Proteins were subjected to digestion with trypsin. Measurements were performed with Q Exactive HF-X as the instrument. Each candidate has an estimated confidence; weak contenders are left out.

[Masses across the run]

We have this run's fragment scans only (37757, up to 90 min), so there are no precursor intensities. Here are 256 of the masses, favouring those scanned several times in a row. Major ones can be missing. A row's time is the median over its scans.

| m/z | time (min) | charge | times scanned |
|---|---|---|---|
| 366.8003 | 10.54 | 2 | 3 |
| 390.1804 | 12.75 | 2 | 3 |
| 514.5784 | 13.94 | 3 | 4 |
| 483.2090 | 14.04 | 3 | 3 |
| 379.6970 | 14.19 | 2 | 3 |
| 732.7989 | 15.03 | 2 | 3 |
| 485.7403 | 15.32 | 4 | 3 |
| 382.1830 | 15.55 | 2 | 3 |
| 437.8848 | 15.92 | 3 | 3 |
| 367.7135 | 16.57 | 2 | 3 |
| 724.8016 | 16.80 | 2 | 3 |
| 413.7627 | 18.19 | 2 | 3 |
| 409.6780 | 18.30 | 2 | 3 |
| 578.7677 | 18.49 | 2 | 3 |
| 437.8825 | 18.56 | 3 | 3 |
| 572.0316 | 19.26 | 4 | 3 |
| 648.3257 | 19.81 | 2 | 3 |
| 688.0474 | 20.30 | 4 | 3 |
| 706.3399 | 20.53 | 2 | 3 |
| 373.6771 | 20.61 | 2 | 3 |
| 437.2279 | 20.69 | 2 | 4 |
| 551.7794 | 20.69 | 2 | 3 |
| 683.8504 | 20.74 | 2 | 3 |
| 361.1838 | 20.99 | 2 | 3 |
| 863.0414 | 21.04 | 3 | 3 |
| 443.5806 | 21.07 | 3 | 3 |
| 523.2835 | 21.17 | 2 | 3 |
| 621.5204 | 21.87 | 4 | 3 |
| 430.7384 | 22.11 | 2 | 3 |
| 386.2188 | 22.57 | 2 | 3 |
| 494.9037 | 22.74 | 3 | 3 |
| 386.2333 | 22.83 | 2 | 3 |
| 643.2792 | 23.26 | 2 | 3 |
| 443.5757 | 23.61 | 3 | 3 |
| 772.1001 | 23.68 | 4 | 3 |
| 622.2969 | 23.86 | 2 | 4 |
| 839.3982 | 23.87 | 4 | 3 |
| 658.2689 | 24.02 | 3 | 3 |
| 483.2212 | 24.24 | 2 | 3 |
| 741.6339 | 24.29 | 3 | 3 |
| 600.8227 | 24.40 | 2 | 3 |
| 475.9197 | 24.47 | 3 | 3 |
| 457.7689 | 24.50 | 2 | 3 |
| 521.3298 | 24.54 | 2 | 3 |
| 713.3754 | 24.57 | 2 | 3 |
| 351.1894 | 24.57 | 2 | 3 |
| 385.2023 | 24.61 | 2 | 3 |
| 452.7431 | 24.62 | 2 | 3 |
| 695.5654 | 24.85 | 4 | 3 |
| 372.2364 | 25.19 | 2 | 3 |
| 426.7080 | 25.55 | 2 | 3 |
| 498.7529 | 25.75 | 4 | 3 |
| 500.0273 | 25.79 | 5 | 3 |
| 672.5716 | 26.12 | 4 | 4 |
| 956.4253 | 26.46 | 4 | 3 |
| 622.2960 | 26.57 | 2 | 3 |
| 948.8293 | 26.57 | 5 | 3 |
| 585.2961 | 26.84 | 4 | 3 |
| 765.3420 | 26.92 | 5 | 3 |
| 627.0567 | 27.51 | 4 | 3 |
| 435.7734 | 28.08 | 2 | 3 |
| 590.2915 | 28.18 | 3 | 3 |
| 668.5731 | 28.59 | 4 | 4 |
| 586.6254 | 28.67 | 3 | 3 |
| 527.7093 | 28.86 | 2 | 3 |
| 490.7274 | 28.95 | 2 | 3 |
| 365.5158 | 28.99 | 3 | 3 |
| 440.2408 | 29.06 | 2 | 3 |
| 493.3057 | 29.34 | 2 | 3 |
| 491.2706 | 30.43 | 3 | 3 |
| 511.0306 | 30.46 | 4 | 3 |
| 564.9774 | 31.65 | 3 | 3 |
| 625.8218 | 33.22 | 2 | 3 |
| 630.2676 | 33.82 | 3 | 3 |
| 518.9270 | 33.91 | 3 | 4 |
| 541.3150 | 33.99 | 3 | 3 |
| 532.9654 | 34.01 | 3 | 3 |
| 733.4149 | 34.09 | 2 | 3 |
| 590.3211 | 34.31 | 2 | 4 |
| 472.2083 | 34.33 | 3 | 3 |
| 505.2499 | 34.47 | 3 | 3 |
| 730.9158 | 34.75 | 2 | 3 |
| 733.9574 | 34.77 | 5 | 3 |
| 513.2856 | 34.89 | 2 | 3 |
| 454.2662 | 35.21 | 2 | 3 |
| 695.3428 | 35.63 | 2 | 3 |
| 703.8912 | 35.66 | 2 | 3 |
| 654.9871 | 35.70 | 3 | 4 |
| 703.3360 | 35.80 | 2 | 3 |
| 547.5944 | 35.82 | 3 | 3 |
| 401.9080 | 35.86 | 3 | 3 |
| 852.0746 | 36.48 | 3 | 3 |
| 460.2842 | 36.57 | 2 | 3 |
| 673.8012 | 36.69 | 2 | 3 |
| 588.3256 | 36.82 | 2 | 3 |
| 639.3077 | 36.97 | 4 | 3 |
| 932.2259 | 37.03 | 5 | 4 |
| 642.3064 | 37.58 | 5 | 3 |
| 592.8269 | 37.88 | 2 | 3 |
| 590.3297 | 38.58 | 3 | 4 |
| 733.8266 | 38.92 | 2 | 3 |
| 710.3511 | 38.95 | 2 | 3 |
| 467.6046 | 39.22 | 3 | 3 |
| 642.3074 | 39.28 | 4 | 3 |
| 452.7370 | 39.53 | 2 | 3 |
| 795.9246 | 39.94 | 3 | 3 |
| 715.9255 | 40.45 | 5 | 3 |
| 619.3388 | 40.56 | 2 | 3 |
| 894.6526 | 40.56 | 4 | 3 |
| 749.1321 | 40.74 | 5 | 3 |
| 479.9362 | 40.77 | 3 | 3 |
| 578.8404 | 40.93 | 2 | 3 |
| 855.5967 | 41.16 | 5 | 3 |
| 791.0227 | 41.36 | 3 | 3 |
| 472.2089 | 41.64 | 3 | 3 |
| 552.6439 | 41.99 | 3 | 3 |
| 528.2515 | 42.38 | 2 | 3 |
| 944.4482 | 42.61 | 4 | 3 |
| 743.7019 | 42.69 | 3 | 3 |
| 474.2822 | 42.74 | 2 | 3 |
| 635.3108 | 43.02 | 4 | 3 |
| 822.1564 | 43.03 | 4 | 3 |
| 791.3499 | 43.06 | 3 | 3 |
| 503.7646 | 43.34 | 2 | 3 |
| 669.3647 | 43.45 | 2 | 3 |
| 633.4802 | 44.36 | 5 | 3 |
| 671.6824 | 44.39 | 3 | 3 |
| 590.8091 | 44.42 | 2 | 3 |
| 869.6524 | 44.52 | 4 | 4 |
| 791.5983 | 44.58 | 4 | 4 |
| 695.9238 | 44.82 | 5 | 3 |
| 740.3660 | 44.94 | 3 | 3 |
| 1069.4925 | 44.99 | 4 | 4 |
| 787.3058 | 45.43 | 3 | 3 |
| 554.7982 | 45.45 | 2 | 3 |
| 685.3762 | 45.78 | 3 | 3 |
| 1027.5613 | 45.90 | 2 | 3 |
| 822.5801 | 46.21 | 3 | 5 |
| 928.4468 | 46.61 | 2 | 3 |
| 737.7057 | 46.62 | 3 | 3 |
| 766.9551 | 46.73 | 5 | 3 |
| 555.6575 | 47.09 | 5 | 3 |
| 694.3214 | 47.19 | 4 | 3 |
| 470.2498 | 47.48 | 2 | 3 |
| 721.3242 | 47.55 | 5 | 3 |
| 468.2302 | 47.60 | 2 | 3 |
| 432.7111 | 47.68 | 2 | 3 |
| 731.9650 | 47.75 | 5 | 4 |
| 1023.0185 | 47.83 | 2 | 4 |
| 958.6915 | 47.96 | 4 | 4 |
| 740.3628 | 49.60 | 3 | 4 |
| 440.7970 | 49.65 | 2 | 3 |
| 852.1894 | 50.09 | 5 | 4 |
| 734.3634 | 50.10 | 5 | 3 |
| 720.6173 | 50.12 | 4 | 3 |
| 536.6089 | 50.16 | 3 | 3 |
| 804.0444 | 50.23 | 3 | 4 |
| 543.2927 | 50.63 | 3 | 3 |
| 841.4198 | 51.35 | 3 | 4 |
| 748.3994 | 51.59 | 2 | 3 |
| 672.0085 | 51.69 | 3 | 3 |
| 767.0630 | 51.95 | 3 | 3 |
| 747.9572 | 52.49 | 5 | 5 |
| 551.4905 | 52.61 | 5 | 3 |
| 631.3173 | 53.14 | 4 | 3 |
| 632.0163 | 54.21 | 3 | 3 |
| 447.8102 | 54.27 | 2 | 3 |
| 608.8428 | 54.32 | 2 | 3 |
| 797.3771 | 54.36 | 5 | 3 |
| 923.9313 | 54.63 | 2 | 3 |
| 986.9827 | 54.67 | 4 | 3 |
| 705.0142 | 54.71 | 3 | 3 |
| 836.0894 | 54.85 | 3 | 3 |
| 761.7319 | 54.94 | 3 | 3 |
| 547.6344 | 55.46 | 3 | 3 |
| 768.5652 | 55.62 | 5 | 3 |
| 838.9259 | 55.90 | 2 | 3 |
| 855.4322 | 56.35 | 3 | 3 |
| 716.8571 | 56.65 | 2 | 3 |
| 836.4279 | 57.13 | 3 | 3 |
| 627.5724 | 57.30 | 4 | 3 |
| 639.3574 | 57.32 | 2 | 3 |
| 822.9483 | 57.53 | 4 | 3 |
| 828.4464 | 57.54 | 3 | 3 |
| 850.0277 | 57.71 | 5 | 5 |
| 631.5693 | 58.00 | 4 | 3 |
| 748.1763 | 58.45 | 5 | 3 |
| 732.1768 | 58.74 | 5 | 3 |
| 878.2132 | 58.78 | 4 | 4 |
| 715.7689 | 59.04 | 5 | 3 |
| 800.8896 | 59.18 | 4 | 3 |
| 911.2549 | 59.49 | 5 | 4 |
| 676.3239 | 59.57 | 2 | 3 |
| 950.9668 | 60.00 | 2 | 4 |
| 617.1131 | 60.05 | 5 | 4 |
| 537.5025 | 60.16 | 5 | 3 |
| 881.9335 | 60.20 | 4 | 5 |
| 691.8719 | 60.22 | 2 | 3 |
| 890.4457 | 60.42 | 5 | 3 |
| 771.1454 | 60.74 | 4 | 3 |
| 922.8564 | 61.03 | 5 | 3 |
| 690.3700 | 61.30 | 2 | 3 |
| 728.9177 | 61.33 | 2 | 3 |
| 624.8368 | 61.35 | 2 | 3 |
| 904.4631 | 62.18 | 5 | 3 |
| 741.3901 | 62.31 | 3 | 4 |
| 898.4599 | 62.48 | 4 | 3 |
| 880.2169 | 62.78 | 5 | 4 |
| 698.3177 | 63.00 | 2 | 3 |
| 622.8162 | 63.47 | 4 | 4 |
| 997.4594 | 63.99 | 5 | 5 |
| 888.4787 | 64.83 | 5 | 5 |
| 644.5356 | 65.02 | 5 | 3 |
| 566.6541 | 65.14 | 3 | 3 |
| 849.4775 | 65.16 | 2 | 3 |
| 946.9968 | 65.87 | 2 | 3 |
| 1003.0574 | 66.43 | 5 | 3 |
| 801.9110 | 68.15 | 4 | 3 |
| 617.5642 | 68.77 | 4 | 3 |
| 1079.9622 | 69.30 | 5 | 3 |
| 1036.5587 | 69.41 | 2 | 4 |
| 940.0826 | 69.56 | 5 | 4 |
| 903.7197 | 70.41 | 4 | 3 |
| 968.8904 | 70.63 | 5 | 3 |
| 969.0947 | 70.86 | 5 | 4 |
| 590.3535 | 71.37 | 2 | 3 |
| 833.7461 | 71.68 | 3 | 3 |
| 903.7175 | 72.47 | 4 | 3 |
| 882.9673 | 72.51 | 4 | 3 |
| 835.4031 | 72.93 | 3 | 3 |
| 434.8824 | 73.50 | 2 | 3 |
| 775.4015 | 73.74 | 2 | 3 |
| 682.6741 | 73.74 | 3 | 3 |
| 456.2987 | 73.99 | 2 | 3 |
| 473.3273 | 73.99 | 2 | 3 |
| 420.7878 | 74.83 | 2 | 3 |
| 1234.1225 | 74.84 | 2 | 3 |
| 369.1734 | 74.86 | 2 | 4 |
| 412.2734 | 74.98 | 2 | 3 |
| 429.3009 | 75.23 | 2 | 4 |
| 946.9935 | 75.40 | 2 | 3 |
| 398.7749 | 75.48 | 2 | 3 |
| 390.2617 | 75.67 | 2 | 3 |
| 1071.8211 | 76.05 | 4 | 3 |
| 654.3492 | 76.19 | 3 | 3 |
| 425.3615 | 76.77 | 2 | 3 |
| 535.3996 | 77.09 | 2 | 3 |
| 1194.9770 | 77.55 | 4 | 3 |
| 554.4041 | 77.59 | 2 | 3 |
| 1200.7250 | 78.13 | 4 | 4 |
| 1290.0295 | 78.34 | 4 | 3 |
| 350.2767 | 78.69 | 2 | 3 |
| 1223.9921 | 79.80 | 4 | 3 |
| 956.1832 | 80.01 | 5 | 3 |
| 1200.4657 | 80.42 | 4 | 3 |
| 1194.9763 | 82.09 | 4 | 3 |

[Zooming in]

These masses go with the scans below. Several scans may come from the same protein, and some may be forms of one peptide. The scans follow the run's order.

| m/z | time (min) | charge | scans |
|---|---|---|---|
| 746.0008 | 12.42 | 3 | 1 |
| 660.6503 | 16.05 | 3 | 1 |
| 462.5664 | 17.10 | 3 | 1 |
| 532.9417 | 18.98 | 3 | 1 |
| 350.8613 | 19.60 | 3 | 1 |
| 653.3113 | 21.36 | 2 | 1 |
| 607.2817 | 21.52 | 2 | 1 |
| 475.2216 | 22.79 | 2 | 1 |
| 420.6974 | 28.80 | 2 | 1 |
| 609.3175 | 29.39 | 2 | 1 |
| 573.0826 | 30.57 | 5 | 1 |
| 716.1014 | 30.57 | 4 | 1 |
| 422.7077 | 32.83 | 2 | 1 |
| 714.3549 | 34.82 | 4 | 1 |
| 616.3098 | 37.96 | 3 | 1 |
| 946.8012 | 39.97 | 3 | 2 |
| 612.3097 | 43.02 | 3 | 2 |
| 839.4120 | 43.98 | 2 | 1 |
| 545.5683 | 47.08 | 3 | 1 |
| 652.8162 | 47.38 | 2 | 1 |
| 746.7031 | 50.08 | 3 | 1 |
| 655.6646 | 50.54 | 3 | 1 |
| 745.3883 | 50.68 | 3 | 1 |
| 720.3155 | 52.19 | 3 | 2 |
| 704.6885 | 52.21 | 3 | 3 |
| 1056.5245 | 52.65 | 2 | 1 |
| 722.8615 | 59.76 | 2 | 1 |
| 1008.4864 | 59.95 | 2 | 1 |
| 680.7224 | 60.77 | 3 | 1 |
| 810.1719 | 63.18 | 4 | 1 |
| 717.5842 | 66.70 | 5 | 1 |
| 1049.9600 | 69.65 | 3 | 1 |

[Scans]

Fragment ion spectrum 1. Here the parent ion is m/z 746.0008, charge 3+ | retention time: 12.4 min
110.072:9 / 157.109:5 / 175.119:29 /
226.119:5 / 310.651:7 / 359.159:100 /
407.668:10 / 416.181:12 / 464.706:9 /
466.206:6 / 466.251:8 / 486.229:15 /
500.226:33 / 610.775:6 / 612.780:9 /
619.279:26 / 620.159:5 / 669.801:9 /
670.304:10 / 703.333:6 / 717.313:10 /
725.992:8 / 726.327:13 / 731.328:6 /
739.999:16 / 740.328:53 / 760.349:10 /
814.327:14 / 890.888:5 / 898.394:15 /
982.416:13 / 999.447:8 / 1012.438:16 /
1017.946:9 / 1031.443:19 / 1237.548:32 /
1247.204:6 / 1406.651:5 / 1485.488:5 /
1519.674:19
What it could be: {"RREC[+57.0215]N[+0.9840]NPAPQNGGASC[+57.0215]PGHR": 0.90}
Assigned peaks:
mz,ion
110.072,imm H
157.109,b2 2+
175.119,y1
226.119,int PQ
359.159,b5 2+
407.668,b6-NH3 2+
416.181,b6 2+
464.706,b7 2+
466.251,y4
500.226,b8 2+
610.775,y12-NH3 2+
612.780,b10 2+
619.279,y12 2+
669.801,b11 2+
670.304,b11 2+ isotope
703.333,y14 2+
717.313,b5
739.999,p-H2O 3+
740.328,p-NH3 3+
760.349,y15 2+
814.327,b6-NH3
898.394,y9
982.416,b8-NH3
999.447,b8
1012.438,y10
1031.443,b19 2+
1237.548,y12
1519.674,y15

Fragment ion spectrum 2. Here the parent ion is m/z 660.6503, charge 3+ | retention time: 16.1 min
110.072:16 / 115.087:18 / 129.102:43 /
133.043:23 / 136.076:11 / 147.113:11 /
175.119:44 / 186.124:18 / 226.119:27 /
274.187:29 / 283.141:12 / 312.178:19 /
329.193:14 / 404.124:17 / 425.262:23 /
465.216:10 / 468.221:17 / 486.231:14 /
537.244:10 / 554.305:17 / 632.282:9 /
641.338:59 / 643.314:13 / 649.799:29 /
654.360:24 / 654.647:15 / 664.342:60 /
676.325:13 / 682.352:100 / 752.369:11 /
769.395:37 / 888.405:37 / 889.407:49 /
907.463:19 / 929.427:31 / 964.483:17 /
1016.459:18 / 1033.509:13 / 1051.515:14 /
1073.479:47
What it could be: {"EEARPVPQGSC[+57.0215]QSELHR": 0.99}
Assigned peaks:
mz,ion
110.072,imm H
133.043,imm C(cam)
175.119,y1
226.119,int PQ
283.141,b5-H2O 2+
312.178,y2
425.262,y3
465.216,y7 2+
468.221,b4-H2O
486.231,b4
537.244,y9 2+
554.305,y4
641.338,y5
649.799,y11 2+
654.360,a6
654.647,p-H2O 3+
664.342,b6-H2O
682.352,b6
752.369,y6-NH3
769.395,y6
907.463,b8
929.427,y7
964.483,b9
1016.459,y8
1033.509,b10-H2O
1051.515,b10
1073.479,y9

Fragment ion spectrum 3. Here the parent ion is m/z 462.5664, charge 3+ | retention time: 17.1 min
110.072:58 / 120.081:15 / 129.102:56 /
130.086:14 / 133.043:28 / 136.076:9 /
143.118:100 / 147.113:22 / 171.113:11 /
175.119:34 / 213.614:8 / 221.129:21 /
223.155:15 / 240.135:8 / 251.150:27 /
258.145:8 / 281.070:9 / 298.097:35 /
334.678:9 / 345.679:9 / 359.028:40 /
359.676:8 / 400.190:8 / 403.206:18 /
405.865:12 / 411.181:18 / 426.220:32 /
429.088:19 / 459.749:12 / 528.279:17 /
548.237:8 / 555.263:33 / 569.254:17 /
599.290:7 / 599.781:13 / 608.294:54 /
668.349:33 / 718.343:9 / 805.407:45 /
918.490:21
What it could be: {"GLC[+57.0215]HLHLEHNR": 0.99}
Assigned peaks:
mz,ion
110.072,imm H
133.043,imm C(cam)
143.118,a2
171.113,b2
175.119,y1
213.614,y3 2+
223.155,int HL-CO
251.150,int HL
298.097,int C[+57.0215]H
334.678,y5 2+
359.676,b6 2+
403.206,y6 2+
405.865,y9 3+
411.181,int LC[+57.0215]H
426.220,y3
459.749,y7 2+
528.279,y8 2+
548.237,int C[+57.0215]HLH
555.263,y4
599.290,y9-H2O 2+
599.781,y9-NH3 2+
608.294,y9 2+
668.349,y5
718.343,b6
805.407,y6
918.490,y7

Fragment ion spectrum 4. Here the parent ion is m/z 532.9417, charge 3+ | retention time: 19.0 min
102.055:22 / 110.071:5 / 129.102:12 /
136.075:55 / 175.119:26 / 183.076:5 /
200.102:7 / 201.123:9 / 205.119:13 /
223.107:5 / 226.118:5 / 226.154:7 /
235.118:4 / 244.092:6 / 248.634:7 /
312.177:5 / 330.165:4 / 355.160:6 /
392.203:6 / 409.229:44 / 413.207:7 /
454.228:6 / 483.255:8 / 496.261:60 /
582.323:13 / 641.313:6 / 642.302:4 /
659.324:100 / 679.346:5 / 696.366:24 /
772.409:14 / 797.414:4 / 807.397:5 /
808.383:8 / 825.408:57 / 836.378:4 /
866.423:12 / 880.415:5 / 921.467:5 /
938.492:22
What it could be: {"KPQEVNELYSPHR": 0.99}
Assigned peaks:
mz,ion
102.055,imm E
110.071,imm H
136.075,imm Y
175.119,y1
205.119,y3 2+
226.118,int PQ
226.154,b2
235.118,int PH
244.092,int NE
248.634,y4 2+
312.177,y2
330.165,y5 2+
355.160,int PQE
392.203,y3-NH3
409.229,y3
413.207,b7 2+
454.228,int PQEV
483.255,b4
496.261,y4
582.323,b5
641.313,y5-H2O
642.302,y5-NH3
659.324,y5
679.346,b6-NH3
696.366,b6
772.409,y6
797.414,a7
807.397,b7-H2O
808.383,b7-NH3
825.408,b7
921.467,b8-NH3
938.492,b8

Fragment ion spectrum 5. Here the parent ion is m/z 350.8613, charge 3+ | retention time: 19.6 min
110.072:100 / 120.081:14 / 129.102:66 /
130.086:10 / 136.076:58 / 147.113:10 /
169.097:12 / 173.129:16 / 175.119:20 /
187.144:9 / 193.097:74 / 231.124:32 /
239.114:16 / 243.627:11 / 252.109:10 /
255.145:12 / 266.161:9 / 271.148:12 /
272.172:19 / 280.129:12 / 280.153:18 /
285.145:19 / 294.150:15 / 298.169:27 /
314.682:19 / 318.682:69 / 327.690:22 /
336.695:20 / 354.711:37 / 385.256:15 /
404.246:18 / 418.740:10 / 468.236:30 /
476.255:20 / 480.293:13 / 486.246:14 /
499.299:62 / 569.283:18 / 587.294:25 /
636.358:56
What it could be: {"VDSIHNLPR": 0.99}
Assigned peaks:
mz,ion
110.072,imm H
175.119,y1
255.145,y2-NH3
272.172,y2
318.682,y5 2+
385.256,y3
418.740,y7 2+
476.255,y8 2+
499.299,y4
636.358,y5

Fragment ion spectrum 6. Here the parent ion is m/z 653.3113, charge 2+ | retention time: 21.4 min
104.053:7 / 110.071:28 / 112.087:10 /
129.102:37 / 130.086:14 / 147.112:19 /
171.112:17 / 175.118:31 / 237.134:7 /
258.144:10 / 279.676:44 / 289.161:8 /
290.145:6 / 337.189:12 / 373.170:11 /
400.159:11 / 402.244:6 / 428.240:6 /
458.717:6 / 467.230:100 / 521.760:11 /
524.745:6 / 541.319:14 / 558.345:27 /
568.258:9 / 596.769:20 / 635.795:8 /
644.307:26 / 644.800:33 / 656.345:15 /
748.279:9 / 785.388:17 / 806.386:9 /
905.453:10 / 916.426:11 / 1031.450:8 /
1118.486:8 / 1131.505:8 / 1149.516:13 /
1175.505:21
What it could be: {"LGSDMEDLRNR": 0.99}
Assigned peaks:
mz,ion
104.053,imm M
112.087,imm R-NH3
171.112,b2
175.118,y1
258.144,b3
289.161,y2
337.189,y5 2+
373.170,b4
458.717,y7-NH3 2+
467.230,y7 2+
524.745,y8 2+
541.319,y4-NH3
558.345,y4
568.258,y9 2+
596.769,y10 2+
644.307,p-H2O 2+
644.800,p-NH3 2+
656.345,y5-NH3
748.279,b7
785.388,y6-NH3
916.426,y7-NH3
1031.450,y8-NH3
1118.486,y9-NH3
1131.505,b10
1175.505,y10-NH3

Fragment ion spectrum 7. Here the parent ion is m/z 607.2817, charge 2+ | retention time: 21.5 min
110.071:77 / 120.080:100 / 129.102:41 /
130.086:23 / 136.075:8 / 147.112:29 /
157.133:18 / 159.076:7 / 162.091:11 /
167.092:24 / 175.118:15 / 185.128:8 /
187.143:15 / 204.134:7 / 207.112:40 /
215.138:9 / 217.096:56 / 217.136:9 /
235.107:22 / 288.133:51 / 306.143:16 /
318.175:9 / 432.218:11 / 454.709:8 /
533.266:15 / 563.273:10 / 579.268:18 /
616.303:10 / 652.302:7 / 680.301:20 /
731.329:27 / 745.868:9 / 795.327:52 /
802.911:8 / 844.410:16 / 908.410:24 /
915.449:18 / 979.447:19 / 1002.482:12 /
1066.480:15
What it could be: {"FSALDM[+15.9949]TNNGK": 0.99}
Assigned peaks:
mz,ion
120.080,imm F
129.102,y1-H2O
130.086,y1-NH3
147.112,y1
157.133,int AL-CO
159.076,int SA
185.128,int AL
204.134,y2
207.112,a2
217.096,b2-H2O
235.107,b2
288.133,b3-H2O
306.143,b3
318.175,y3
432.218,y4
454.709,y8 2+
533.266,y5
616.303,y6-CH4SO
680.301,y6
731.329,y7-CH4SO
795.327,y7
844.410,y8-CH4SO
908.410,y8
915.449,y9-CH4SO
979.447,y9
1002.482,y10-CH4SO
1066.480,y10

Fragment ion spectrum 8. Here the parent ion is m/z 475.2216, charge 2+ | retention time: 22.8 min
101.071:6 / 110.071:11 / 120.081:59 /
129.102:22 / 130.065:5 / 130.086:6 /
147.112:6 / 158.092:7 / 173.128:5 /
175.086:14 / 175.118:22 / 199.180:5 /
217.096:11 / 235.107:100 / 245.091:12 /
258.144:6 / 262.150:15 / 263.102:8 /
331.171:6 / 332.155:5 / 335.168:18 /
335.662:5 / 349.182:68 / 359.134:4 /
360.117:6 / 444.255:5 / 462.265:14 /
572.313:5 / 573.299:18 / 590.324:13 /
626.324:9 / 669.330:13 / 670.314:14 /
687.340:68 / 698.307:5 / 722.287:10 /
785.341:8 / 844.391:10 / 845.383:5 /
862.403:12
What it could be: {"DFN[-17.0265]QLSSR": 0.75}
Assigned peaks:
mz,ion
101.071,imm Q
120.081,imm F
158.092,y1-NH3
175.118,y1
235.107,a2
245.091,b2-H2O
262.150,y2
263.102,b2
331.171,y3-H2O
332.155,y3-NH3
335.168,y6-H2O 2+
335.662,y6-NH3 2+
349.182,y3
360.117,b3
444.255,y4-H2O
462.265,y4
572.313,y5-H2O
573.299,y5-NH3
590.324,y5
669.330,y6-H2O
670.314,y6-NH3
687.340,y6

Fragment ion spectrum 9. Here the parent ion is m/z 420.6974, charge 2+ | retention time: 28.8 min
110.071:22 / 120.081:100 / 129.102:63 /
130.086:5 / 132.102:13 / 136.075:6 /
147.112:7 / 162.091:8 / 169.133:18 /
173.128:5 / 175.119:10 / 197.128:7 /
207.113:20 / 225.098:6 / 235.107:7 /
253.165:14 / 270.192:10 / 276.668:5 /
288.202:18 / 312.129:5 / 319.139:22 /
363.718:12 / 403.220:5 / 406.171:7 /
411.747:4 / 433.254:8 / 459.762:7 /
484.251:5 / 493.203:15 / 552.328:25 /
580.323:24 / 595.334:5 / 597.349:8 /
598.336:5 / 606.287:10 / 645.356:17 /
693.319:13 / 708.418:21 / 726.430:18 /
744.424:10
What it could be: {"FSISSHY": 0.99}
Assigned peaks:
mz,ion
110.071,imm H
120.081,imm F
136.075,imm Y
207.113,a2
235.107,b2
312.129,int SSH
319.139,y2
406.171,y3
493.203,y4
606.287,y5
693.319,y6

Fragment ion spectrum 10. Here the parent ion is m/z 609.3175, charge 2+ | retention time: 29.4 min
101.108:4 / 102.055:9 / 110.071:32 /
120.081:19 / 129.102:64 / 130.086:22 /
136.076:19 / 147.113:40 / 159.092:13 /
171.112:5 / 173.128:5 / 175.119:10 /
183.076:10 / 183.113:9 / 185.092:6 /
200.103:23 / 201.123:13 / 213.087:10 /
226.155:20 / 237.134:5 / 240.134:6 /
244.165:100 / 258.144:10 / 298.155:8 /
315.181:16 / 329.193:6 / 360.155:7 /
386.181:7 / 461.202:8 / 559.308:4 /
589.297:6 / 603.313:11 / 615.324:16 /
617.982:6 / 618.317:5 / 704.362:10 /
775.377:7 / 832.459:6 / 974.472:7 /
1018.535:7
What it could be: {"AQWKTPFDPK": 0.99}
Assigned peaks:
mz,ion
101.108,imm K
120.081,imm F
129.102,y1-H2O
130.086,y1-NH3
147.113,y1
159.092,imm W
183.076,b2-NH3
185.092,int DP-CO
200.103,b2
213.087,int DP
226.155,y2-H2O
244.165,y2
315.181,int WK
360.155,int PFD
386.181,b3
461.202,int TPFD
603.313,y5
615.324,b5
704.362,y6
832.459,y7
974.472,b8
1018.535,y8

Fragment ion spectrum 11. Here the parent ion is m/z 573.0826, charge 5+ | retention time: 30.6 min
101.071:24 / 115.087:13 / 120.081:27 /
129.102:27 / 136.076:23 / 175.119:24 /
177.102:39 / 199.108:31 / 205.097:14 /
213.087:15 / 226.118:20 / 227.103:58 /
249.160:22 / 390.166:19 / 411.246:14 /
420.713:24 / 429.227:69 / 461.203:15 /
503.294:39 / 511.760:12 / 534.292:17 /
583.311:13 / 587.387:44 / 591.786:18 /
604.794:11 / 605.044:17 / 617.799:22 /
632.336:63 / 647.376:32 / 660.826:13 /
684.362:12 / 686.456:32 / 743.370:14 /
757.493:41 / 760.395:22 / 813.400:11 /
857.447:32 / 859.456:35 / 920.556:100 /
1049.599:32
What it could be: {"GFQLGALDTHRRDPDPNSAEC[+57.0215]LHVR": 0.90}
Assigned peaks:
mz,ion
101.071,imm Q
120.081,imm F
175.119,y1
177.102,a2
205.097,b2
411.246,y3
511.760,b10-H2O 2+
591.786,y10 2+
684.362,y5
813.400,y6
Apparently also in the isolation window: LYKELPDPQESIQR [z=3] - y4 503.294, b4 534.292, y5 632.336, b5 647.376, y6 760.395, y7 857.447, b7 859.456

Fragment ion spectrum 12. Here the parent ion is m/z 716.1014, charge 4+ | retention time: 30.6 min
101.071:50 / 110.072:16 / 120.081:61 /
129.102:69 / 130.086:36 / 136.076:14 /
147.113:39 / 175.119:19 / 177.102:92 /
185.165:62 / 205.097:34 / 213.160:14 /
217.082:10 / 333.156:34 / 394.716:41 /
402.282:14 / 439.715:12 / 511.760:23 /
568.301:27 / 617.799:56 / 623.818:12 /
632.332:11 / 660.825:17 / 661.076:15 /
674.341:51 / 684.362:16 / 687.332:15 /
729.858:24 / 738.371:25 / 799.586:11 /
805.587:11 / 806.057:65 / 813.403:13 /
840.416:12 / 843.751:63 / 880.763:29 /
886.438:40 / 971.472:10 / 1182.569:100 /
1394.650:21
The same neutral mass as scan 11, at another charge and at about the same time. The peaks in common include scan 11's b2, y1, y5 and y6.
What it could be: {"GFQLGALDTHRRDPDPNSAEC[+57.0215]LHVR": 0.90}
Assigned peaks:
mz,ion
101.071,imm Q
110.072,imm H
120.081,imm F
175.119,y1
177.102,a2
205.097,b2
217.082,int DT
333.156,b3
511.760,b10-H2O 2+
684.362,y5
687.332,y17 3+
806.057,y21 3+
813.403,y6
840.416,b15 2+
843.751,y22 3+
886.438,y23 3+
971.472,y8
1182.569,y10
1394.650,y12

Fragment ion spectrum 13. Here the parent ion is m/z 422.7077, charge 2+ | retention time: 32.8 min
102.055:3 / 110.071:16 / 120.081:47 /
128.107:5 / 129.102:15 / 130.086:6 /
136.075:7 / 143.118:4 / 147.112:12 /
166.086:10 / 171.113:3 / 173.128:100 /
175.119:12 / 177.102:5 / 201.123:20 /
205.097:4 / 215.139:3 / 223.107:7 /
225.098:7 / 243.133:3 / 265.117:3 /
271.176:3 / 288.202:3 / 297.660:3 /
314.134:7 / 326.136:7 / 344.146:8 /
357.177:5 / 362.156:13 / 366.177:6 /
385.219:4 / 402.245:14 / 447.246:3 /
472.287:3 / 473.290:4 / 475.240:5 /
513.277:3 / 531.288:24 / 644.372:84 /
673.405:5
What it could be: {"HSHIFGF": 0.80}
Assigned peaks:
mz,ion
110.071,imm H
120.081,imm F
166.086,y1
205.097,y2-H2O
223.107,y2
225.098,b2
344.146,b3-H2O
362.156,b3
447.246,a4
475.240,b4

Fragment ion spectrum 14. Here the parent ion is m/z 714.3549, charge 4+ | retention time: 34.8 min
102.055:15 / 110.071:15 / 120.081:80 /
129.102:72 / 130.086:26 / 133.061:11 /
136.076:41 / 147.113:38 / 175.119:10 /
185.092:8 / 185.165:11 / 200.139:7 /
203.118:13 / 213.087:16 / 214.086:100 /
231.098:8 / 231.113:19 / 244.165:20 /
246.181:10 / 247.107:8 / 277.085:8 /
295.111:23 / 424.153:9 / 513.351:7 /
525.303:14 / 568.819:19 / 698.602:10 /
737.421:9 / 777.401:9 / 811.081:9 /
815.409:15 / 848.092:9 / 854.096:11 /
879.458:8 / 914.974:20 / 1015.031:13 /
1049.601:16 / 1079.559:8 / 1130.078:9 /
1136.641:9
What it could be: {"FM[+15.9949]ETATESLAKYNSESPSKQYSLVK": 0.99}
Assigned peaks:
mz,ion
102.055,imm E
120.081,imm F
129.102,y1-H2O
130.086,y1-NH3
136.076,imm Y
147.113,y1
185.092,int SP
200.139,int AK
213.087,int ET-H2O
231.098,int ET
231.113,b2-CH4SO
246.181,y2
277.085,int M[+15.9949]E
295.111,b2
424.153,b3
525.303,y9 2+
568.819,y10 2+
737.421,y6
777.401,y21 3+
811.081,y22 3+
815.409,y14 2+
854.096,y23 3+
879.458,y15 2+
914.974,y16 2+
1015.031,y18 2+
1049.601,y9
1079.559,y19 2+
1130.078,y20 2+
1136.641,y10

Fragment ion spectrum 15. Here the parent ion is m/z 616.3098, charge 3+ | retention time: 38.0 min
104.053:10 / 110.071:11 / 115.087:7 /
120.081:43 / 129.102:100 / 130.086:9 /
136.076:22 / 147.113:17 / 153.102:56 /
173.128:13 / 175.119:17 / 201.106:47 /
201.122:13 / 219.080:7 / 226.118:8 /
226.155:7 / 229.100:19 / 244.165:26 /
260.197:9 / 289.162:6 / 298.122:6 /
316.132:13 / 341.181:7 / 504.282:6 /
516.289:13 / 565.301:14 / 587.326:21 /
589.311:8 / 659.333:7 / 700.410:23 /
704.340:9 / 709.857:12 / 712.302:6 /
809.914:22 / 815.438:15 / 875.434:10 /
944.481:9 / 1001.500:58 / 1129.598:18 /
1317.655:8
What it could be: {"PMSLTGMKGEDLANINR": 0.99}
Assigned peaks:
mz,ion
104.053,imm M
173.128,int SL-CO
175.119,y1
201.106,a2
201.122,int SL
219.080,int MS
229.100,b2
289.162,y2
298.122,b3-H2O
316.132,b3
516.289,y4
565.301,y10 2+
587.326,y5
659.333,y12 2+
700.410,y6
709.857,y13 2+
809.914,y15 2+
815.438,y7
875.434,y16 2+
944.481,y8
1001.500,y9
1129.598,y10
1317.655,y12

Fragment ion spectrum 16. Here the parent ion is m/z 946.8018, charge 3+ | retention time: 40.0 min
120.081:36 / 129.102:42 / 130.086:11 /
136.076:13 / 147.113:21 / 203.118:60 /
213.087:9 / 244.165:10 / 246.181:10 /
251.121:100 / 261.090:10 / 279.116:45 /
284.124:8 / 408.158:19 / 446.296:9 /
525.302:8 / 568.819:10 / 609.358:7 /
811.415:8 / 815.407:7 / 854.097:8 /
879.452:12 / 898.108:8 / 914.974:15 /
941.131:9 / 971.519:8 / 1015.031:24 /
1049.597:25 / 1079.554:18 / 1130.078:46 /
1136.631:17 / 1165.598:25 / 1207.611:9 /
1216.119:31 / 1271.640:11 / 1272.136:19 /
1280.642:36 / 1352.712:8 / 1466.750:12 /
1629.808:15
Compared with scan 14, the neutral mass is about 16.01 Da lighter. The peaks in common include that scan's y10 2+, y14 2+, y15 2+, y16 2+, y18 2+, y19 2+, y20 2+ and y23 3+.
What it could be: {"FMETATESLAKYNSESPSKQYSLVK": 0.99}
Assigned peaks:
mz,ion
120.081,imm F
129.102,y1-H2O
130.086,y1-NH3
136.076,imm Y
147.113,y1
246.181,y2
251.121,a2
261.090,int ME
279.116,b2
408.158,b3
446.296,y4
525.302,y9 2+
568.819,y10 2+
609.358,y5
815.407,y14 2+
854.097,y23 3+
879.452,y15 2+
914.974,y16 2+
941.131,p-NH3 3+
971.519,y17 2+
1015.031,y18 2+
1049.597,y9
1079.554,y19 2+
1130.078,y20 2+
1136.631,y10
1165.598,y21 2+
1207.611,y22-NH3 2+
1216.119,y22 2+
1271.640,y23-H2O 2+
1272.136,y23-NH3 2+
1280.642,y23 2+
1352.712,y12
1466.750,y13
1629.808,y14

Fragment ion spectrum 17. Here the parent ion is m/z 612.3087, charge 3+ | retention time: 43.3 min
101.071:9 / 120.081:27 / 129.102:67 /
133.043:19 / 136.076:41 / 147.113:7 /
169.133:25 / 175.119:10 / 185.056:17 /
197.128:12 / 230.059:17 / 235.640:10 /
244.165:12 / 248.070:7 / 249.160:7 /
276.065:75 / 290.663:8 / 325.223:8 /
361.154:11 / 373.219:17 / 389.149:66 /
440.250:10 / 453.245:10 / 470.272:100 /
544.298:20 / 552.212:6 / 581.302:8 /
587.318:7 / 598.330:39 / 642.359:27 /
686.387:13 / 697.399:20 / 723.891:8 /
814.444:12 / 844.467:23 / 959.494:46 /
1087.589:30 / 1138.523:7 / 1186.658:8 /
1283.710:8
What it could be: {"C[+57.0215]DLYPVKDFVQPPTR": 0.99}
Assigned peaks:
mz,ion
101.071,imm Q
120.081,imm F
133.043,a1
136.076,imm Y
169.133,int PV-CO
175.119,y1
197.128,int PV
235.640,y4 2+
248.070,a2
276.065,b2
290.663,y5-H2O 2+
325.223,int PVK
361.154,a3
373.219,y3
389.149,b3
440.250,int PVKD
453.245,y4-NH3
470.272,y4
544.298,y9 2+
552.212,b4
581.302,y5-NH3
587.318,int PVKDF
598.330,y5
642.359,y11 2+
686.387,int PVKDFV
697.399,y6
723.891,y12 2+
844.467,y7
959.494,y8
1087.589,y9
1138.523,b9
1186.658,y10
1283.710,y11

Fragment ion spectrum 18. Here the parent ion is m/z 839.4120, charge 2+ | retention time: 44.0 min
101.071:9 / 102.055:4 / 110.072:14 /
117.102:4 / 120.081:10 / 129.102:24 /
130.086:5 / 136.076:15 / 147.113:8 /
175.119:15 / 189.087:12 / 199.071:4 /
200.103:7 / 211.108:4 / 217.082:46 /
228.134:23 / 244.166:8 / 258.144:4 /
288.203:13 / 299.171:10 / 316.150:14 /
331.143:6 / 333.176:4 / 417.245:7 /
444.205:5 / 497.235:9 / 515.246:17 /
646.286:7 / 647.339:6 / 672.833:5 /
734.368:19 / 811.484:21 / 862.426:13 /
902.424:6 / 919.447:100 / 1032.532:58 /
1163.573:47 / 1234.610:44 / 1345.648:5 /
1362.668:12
What it could be: {"SEVQAMLGQSTEELR": 0.99}
Assigned peaks:
mz,ion
101.071,imm Q
102.055,imm E
175.119,y1
189.087,a2
199.071,b2-H2O
200.103,int QA
217.082,b2
228.134,int VQ
288.203,y2
299.171,int VQA
316.150,b3
331.143,int QAM
417.245,y3
444.205,b4
497.235,b5-H2O
515.246,b5
646.286,b6
647.339,y5
672.833,y12-H2O 2+
734.368,y6
862.426,y7
902.424,y8-NH3
919.447,y8
1032.532,y9
1163.573,y10
1234.610,y11
1345.648,y12-NH3
1362.668,y12

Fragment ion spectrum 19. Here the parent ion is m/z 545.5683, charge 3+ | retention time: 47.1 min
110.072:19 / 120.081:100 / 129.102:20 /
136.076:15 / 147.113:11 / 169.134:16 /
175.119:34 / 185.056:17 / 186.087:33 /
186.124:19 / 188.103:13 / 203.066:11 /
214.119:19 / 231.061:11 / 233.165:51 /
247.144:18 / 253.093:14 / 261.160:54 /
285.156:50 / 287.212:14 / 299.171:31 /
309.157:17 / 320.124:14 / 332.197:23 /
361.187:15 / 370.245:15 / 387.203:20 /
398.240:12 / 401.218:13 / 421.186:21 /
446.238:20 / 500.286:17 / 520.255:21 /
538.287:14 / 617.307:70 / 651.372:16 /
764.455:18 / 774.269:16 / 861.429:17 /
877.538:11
What it could be: {"DDGSFHDPFPVMDR": 0.90}
Assigned peaks:
mz,ion
110.072,imm H
120.081,imm F
175.119,y1
203.066,a2
231.061,b2
309.157,y5 2+
421.186,y3
520.255,y4
617.307,y5
774.269,b7
861.429,y7

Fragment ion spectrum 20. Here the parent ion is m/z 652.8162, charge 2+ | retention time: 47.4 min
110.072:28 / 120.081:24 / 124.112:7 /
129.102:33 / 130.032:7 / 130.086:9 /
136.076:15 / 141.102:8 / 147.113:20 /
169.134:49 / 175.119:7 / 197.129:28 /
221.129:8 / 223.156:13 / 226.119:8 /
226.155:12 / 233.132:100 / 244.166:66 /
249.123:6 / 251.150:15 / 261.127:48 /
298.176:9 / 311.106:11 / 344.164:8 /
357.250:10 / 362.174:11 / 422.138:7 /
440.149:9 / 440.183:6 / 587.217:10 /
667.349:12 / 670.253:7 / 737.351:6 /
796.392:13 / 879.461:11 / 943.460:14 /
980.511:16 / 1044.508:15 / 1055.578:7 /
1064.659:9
What it could be: {"M[+15.9949]LTFEYM[+15.9949]IPK": 0.99}
Assigned peaks:
mz,ion
120.081,imm F
129.102,y1-H2O
130.086,y1-NH3
136.076,imm Y
147.113,y1
197.129,b2-CH4SO
221.129,int TF-CO
226.155,y2-H2O
233.132,a2
244.166,y2
249.123,int TF
261.127,b2
298.176,b3-CH4SO
311.106,int YM[+15.9949]
344.164,b3-H2O
357.250,y3
362.174,b3
422.138,int EYM[+15.9949]-H2O
440.149,int EYM[+15.9949]
440.183,int FEY
587.217,int FEYM[+15.9949]
667.349,y5
737.351,b6-CH4SO
796.392,y6
879.461,y7-CH4SO
943.460,y7
980.511,y8-CH4SO
1044.508,y8

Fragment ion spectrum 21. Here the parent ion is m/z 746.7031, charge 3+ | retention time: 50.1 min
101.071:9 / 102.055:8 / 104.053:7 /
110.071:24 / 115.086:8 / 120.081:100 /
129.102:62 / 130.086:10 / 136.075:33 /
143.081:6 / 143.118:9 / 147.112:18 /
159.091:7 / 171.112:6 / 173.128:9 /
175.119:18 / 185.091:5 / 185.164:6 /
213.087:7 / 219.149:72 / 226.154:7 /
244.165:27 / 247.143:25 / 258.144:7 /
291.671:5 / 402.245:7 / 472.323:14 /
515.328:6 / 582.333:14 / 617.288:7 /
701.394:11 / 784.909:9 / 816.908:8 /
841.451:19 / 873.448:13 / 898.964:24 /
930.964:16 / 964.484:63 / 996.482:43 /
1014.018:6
What it could be: {"FVMDIQDRGM[+15.9949]TNINDALLR": 0.90}
Assigned peaks:
mz,ion
101.071,imm Q
104.053,imm M
120.081,imm F
175.119,y1
219.149,a2
247.143,b2
472.323,y4
701.394,y6
784.909,y14-CH4SO 2+
816.908,y14 2+
841.451,y15-CH4SO 2+
873.448,y15 2+
898.964,y16-CH4SO 2+
930.964,y16 2+
964.484,y17-CH4SO 2+
996.482,y17 2+

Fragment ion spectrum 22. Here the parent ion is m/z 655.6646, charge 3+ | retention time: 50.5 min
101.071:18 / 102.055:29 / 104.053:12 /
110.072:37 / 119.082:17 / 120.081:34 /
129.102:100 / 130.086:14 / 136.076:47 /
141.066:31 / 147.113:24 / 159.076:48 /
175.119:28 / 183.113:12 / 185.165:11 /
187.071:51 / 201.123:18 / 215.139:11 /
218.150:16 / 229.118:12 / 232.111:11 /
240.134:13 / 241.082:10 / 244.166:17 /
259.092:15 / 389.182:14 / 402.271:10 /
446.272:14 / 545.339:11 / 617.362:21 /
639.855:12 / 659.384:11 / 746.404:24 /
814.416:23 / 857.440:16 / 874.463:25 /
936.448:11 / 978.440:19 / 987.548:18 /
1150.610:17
What it could be: {"GEEELEKYIQESQALAK": 0.99}
Assigned peaks:
mz,ion
101.071,imm Q
102.055,imm E
129.102,y1-H2O
130.086,y1-NH3
136.076,imm Y
147.113,y1
159.076,a2
187.071,b2
201.123,y2-NH3
218.150,y2
241.082,int EE-H2O
259.092,int EE
402.271,y4
617.362,y6
639.855,y11 2+
746.404,y7
857.440,y8-NH3
874.463,y8
978.440,b8
987.548,y9
1150.610,y10

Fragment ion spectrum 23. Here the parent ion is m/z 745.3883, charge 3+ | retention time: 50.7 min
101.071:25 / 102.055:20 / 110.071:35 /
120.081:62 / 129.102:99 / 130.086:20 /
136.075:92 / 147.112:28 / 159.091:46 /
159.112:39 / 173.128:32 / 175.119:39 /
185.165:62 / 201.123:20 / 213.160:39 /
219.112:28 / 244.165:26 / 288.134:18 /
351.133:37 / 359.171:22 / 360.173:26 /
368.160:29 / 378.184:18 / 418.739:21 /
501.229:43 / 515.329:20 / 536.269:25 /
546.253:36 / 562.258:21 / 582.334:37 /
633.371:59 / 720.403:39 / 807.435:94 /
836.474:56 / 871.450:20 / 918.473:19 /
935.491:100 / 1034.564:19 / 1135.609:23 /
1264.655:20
What it could be: {"IVSGISEGQVETVQSSPITFR": 0.90}
Assigned peaks:
mz,ion
101.071,imm Q
102.055,imm E
120.081,imm F
175.119,y1
185.165,a2
213.160,b2
633.371,y5
720.403,y6
807.435,y7
871.450,b9
918.473,y8-NH3
935.491,y8
1034.564,y9
1135.609,y10
1264.655,y11

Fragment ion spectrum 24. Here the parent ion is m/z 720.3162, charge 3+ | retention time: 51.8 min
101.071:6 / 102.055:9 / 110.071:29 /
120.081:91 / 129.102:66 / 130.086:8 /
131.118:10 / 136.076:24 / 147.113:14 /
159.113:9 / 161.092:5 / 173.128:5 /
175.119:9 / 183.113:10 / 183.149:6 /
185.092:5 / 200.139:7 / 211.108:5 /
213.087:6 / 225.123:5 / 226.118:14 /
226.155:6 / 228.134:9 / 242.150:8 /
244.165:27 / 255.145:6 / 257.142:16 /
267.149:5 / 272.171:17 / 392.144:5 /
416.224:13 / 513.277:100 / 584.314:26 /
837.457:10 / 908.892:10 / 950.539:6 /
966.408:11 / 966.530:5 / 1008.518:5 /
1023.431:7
What it could be: {"TPSGSEASSN[+0.9840]PSEPTDTPGSPR": 0.55}
Assigned peaks:
mz,ion
102.055,imm E
175.119,y1
255.145,y2-NH3
257.142,y5 2+
272.171,y2
416.224,y4
513.277,y5
908.892,y18 2+

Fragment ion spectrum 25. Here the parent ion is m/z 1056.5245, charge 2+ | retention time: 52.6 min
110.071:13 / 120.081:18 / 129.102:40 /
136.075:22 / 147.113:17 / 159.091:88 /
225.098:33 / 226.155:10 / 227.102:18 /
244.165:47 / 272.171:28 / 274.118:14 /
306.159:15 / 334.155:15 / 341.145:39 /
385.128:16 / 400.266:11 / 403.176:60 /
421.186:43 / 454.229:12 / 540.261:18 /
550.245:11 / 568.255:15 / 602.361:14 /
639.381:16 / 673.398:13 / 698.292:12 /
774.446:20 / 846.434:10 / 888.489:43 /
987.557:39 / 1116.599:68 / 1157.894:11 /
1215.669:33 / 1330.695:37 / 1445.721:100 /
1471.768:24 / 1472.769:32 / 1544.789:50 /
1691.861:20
What it could be: {"FSWFVDDVEVNTATTKPR": 0.99}
Assigned peaks:
mz,ion
120.081,imm F
159.091,imm W
226.155,int KP
272.171,y2
274.118,int SW
306.159,int WF-CO
334.155,int WF
400.266,y3
403.176,b3-H2O
421.186,b3
540.261,a4
550.245,b4-H2O
568.255,b4
602.361,y5
673.398,y6
774.446,y7
846.434,y15 2+
888.489,y8
987.557,y9
1116.599,y10
1215.669,y11
1330.695,y12
1445.721,y13
1544.789,y14
1691.861,y15

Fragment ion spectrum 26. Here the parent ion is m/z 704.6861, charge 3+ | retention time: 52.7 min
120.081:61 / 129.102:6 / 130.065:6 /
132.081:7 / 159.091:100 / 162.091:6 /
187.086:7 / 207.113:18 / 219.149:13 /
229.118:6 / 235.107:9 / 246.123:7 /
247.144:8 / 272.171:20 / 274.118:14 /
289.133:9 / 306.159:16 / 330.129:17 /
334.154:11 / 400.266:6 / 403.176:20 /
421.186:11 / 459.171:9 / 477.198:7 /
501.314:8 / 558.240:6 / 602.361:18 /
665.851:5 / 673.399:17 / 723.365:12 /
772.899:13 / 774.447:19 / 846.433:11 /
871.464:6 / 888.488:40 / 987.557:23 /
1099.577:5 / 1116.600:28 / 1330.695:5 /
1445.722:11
The same neutral mass as scan 25, in a different charge state and at about the same time. Shared peaks include that scan's y6, y7, y8, y9, y10, y12, y13 and y15 2+.
What it could be: {"FSWFVDDVEVNTATTKPR": 0.99}
Assigned peaks:
mz,ion
120.081,imm F
159.091,imm W
207.113,a2
219.149,int FV-CO
229.118,int VE
235.107,b2
246.123,int SW-CO
247.144,int FV
272.171,y2
274.118,int SW
306.159,int WF-CO
330.129,int VDD
334.154,int WF
400.266,y3
403.176,b3-H2O
421.186,b3
459.171,int DDVE
477.198,int FVDD
501.314,y4
602.361,y5
665.851,y12 2+
673.399,y6
723.365,y13 2+
772.899,y14 2+
774.447,y7
846.433,y15 2+
871.464,y8-NH3
888.488,y8
987.557,y9
1099.577,y10-NH3
1116.600,y10
1330.695,y12
1445.722,y13

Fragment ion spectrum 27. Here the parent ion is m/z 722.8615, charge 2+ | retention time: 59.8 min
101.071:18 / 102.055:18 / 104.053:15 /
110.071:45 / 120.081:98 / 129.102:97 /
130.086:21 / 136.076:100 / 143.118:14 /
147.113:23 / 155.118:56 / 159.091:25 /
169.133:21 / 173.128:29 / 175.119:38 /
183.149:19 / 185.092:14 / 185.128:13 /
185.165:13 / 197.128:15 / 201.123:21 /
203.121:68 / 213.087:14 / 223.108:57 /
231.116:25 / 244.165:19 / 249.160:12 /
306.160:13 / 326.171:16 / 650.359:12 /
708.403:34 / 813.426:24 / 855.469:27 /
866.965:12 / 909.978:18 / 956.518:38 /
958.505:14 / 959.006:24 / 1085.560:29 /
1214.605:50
What it could be: {"VMEETFSYLLGR": 0.99}
Assigned peaks:
mz,ion
102.055,imm E
104.053,imm M
120.081,imm F
136.076,imm Y
175.119,y1
203.121,a2
231.116,b2
708.403,y6
855.469,y7
956.518,y8
1085.560,y9
1214.605,y10

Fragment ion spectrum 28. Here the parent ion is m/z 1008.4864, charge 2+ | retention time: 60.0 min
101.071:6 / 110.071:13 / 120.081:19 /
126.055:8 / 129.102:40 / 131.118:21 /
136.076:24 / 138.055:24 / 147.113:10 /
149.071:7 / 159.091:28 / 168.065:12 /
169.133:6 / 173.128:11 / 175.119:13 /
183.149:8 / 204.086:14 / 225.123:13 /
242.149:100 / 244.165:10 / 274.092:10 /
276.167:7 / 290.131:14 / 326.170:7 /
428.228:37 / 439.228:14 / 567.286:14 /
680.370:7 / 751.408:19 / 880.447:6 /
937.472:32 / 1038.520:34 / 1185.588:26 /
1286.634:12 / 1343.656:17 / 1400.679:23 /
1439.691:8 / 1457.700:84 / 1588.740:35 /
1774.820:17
What it could be: {"LQWMGGGTFTGEALQYTR": 0.99}
Assigned peaks:
mz,ion
101.071,imm Q
120.081,imm F
136.076,imm Y
159.091,imm W
175.119,y1
225.123,b2-NH3
242.149,b2
276.167,y2
428.228,b3
439.228,y3
567.286,y4
680.370,y5
751.408,y6
880.447,y7
937.472,y8
1038.520,y9
1185.588,y10
1286.634,y11
1343.656,y12
1400.679,y13
1439.691,y14-H2O
1457.700,y14
1588.740,y15
1774.820,y16

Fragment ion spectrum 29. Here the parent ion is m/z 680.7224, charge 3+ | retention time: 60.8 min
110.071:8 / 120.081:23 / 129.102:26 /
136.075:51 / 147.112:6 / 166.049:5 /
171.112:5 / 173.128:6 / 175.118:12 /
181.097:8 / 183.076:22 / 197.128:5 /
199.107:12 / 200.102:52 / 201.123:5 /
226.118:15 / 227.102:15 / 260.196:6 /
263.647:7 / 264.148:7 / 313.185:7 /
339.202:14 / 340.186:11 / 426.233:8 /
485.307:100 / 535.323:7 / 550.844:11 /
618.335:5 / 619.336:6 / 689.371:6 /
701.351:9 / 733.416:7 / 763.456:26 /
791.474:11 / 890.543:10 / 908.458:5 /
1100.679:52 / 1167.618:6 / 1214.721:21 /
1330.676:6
What it could be: {"AQLSDPTLNPLVLKEFVR": 0.90}
Assigned peaks:
mz,ion
120.081,imm F
175.118,y1
183.076,b2-NH3
200.102,b2
313.185,b3
426.233,int PTLN
550.844,y9 2+
763.456,y13 2+
791.474,y6
890.543,y7
1100.679,y9
1214.721,y10

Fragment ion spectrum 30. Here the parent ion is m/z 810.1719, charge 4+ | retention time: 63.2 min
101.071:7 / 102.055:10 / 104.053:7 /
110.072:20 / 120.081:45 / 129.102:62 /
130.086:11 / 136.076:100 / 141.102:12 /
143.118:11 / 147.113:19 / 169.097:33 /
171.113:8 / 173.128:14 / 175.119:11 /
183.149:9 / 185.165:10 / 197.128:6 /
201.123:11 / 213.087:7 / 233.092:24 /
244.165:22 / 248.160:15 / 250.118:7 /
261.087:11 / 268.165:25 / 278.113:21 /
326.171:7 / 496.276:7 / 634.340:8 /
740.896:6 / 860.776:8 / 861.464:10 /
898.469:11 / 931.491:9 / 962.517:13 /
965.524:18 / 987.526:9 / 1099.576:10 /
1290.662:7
What it could be: {"YNPAVIDFEMKPIHEILQHTNLGSLETK": 0.90}
Assigned peaks:
mz,ion
101.071,imm Q
102.055,imm E
104.053,imm M
110.072,imm H
120.081,imm F
129.102,y1-H2O
130.086,y1-NH3
136.076,imm Y
141.102,int PA-CO
143.118,int AV-CO
147.113,y1
169.097,int PA
171.113,int AV
173.128,int SL-CO
201.123,int SL
248.160,y2
250.118,a2
261.087,b2-NH3
268.165,int PAV
278.113,b2
496.276,int PAVID
634.340,y6
740.896,y26 4+
860.776,y22 3+
861.464,y8
898.469,y23 3+
931.491,y24 3+
962.517,y9
965.524,y17 2+
987.526,y26 3+
1099.576,y10
1290.662,y22 2+

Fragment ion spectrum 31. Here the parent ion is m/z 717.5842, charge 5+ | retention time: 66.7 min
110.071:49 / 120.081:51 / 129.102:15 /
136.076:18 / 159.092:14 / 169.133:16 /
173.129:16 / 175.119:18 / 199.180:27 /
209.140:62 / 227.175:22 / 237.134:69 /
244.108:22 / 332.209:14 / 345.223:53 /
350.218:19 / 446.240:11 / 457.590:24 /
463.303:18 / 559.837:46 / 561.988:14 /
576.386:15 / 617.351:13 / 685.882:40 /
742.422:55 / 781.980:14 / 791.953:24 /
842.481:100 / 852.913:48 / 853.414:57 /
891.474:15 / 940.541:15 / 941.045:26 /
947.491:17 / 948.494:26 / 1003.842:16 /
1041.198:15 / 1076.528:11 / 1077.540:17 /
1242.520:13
What it could be: {"HVIIIMTDGLHNMGGDPVTVIHDIRYLLDIGR": 0.90}
Assigned peaks:
mz,ion
110.071,imm H
136.076,imm Y
175.119,y1
199.180,int II-CO
209.140,a2
227.175,int II
237.134,b2
332.209,b3-H2O
345.223,y3
350.218,b3
457.590,y11 3+
463.303,b4
559.837,y9 2+
561.988,y14 3+
576.386,b5
617.351,y10 2+
685.882,y11 2+
742.422,y12 2+
791.953,y13 2+
842.481,y14 2+
852.913,b16 2+
853.414,b16 2+ isotope
940.541,y16 2+
941.045,y16 2+ isotope
1041.198,y28 3+

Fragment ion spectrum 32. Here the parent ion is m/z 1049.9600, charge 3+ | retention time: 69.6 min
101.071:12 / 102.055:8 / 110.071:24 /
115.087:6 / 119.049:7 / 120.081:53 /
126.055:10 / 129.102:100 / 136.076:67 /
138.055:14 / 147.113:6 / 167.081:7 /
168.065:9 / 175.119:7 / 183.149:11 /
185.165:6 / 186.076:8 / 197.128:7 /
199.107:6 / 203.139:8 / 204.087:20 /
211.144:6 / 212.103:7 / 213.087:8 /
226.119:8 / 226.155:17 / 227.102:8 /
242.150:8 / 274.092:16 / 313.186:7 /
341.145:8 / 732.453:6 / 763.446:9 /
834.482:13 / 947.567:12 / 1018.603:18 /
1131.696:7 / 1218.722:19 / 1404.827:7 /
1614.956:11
What it could be: {"QLALKNPNKNVILSPLSVSIALAFLSLGAR": 0.90}
Assigned peaks:
mz,ion
101.071,a1
120.081,imm F
175.119,y1
242.150,b2
313.186,b3
763.446,y7
834.482,y8
947.567,y9
1018.603,y10
1131.696,y11
1218.722,y12
1404.827,y14
1614.956,y16

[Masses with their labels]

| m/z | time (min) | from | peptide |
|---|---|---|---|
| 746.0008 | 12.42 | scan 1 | RREC[+57.0215]N[+0.9840]NPAPQNGGASC[+57.0215]PGHR |
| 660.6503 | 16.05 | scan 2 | EEARPVPQGSC[+57.0215]QSELHR |
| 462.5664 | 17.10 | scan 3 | GLC[+57.0215]HLHLEHNR |
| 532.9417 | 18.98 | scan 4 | KPQEVNELYSPHR |
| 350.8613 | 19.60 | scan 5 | VDSIHNLPR |
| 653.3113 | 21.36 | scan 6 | LGSDMEDLRNR |
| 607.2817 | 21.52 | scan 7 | FSALDM[+15.9949]TNNGK |
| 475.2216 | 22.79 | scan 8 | DFN[-17.0265]QLSSR (uncertain) |
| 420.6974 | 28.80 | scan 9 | FSISSHY |
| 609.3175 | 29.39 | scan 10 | AQWKTPFDPK |
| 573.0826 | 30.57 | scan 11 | GFQLGALDTHRRDPDPNSAEC[+57.0215]LHVR |
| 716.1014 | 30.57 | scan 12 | GFQLGALDTHRRDPDPNSAEC[+57.0215]LHVR |
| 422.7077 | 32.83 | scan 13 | HSHIFGF (uncertain) |
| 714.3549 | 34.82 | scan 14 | FM[+15.9949]ETATESLAKYNSESPSKQYSLVK |
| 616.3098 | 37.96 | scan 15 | PMSLTGMKGEDLANINR |
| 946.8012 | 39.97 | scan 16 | FMETATESLAKYNSESPSKQYSLVK |
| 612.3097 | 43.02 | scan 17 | C[+57.0215]DLYPVKDFVQPPTR |
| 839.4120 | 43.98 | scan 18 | SEVQAMLGQSTEELR |
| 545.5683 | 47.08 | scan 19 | DDGSFHDPFPVMDR |
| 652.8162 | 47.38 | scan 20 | M[+15.9949]LTFEYM[+15.9949]IPK |
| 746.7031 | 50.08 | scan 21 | FVMDIQDRGM[+15.9949]TNINDALLR |
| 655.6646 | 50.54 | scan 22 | GEEELEKYIQESQALAK |
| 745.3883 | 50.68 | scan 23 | IVSGISEGQVETVQSSPITFR |
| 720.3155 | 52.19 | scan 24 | TPSGSEASSN[+0.9840]PSEPTDTPGSPR (uncertain) |
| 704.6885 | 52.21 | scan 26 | FSWFVDDVEVNTATTKPR |
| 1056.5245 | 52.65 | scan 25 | FSWFVDDVEVNTATTKPR |
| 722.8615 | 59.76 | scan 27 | VMEETFSYLLGR |
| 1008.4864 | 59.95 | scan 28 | LQWMGGGTFTGEALQYTR |
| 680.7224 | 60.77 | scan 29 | AQLSDPTLNPLVLKEFVR |
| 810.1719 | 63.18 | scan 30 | YNPAVIDFEMKPIHEILQHTNLGSLETK |
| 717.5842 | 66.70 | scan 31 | HVIIIMTDGLHNMGGDPVTVIHDIRYLLDIGR |
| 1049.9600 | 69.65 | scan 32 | QLALKNPNKNVILSPLSVSIALAFLSLGAR |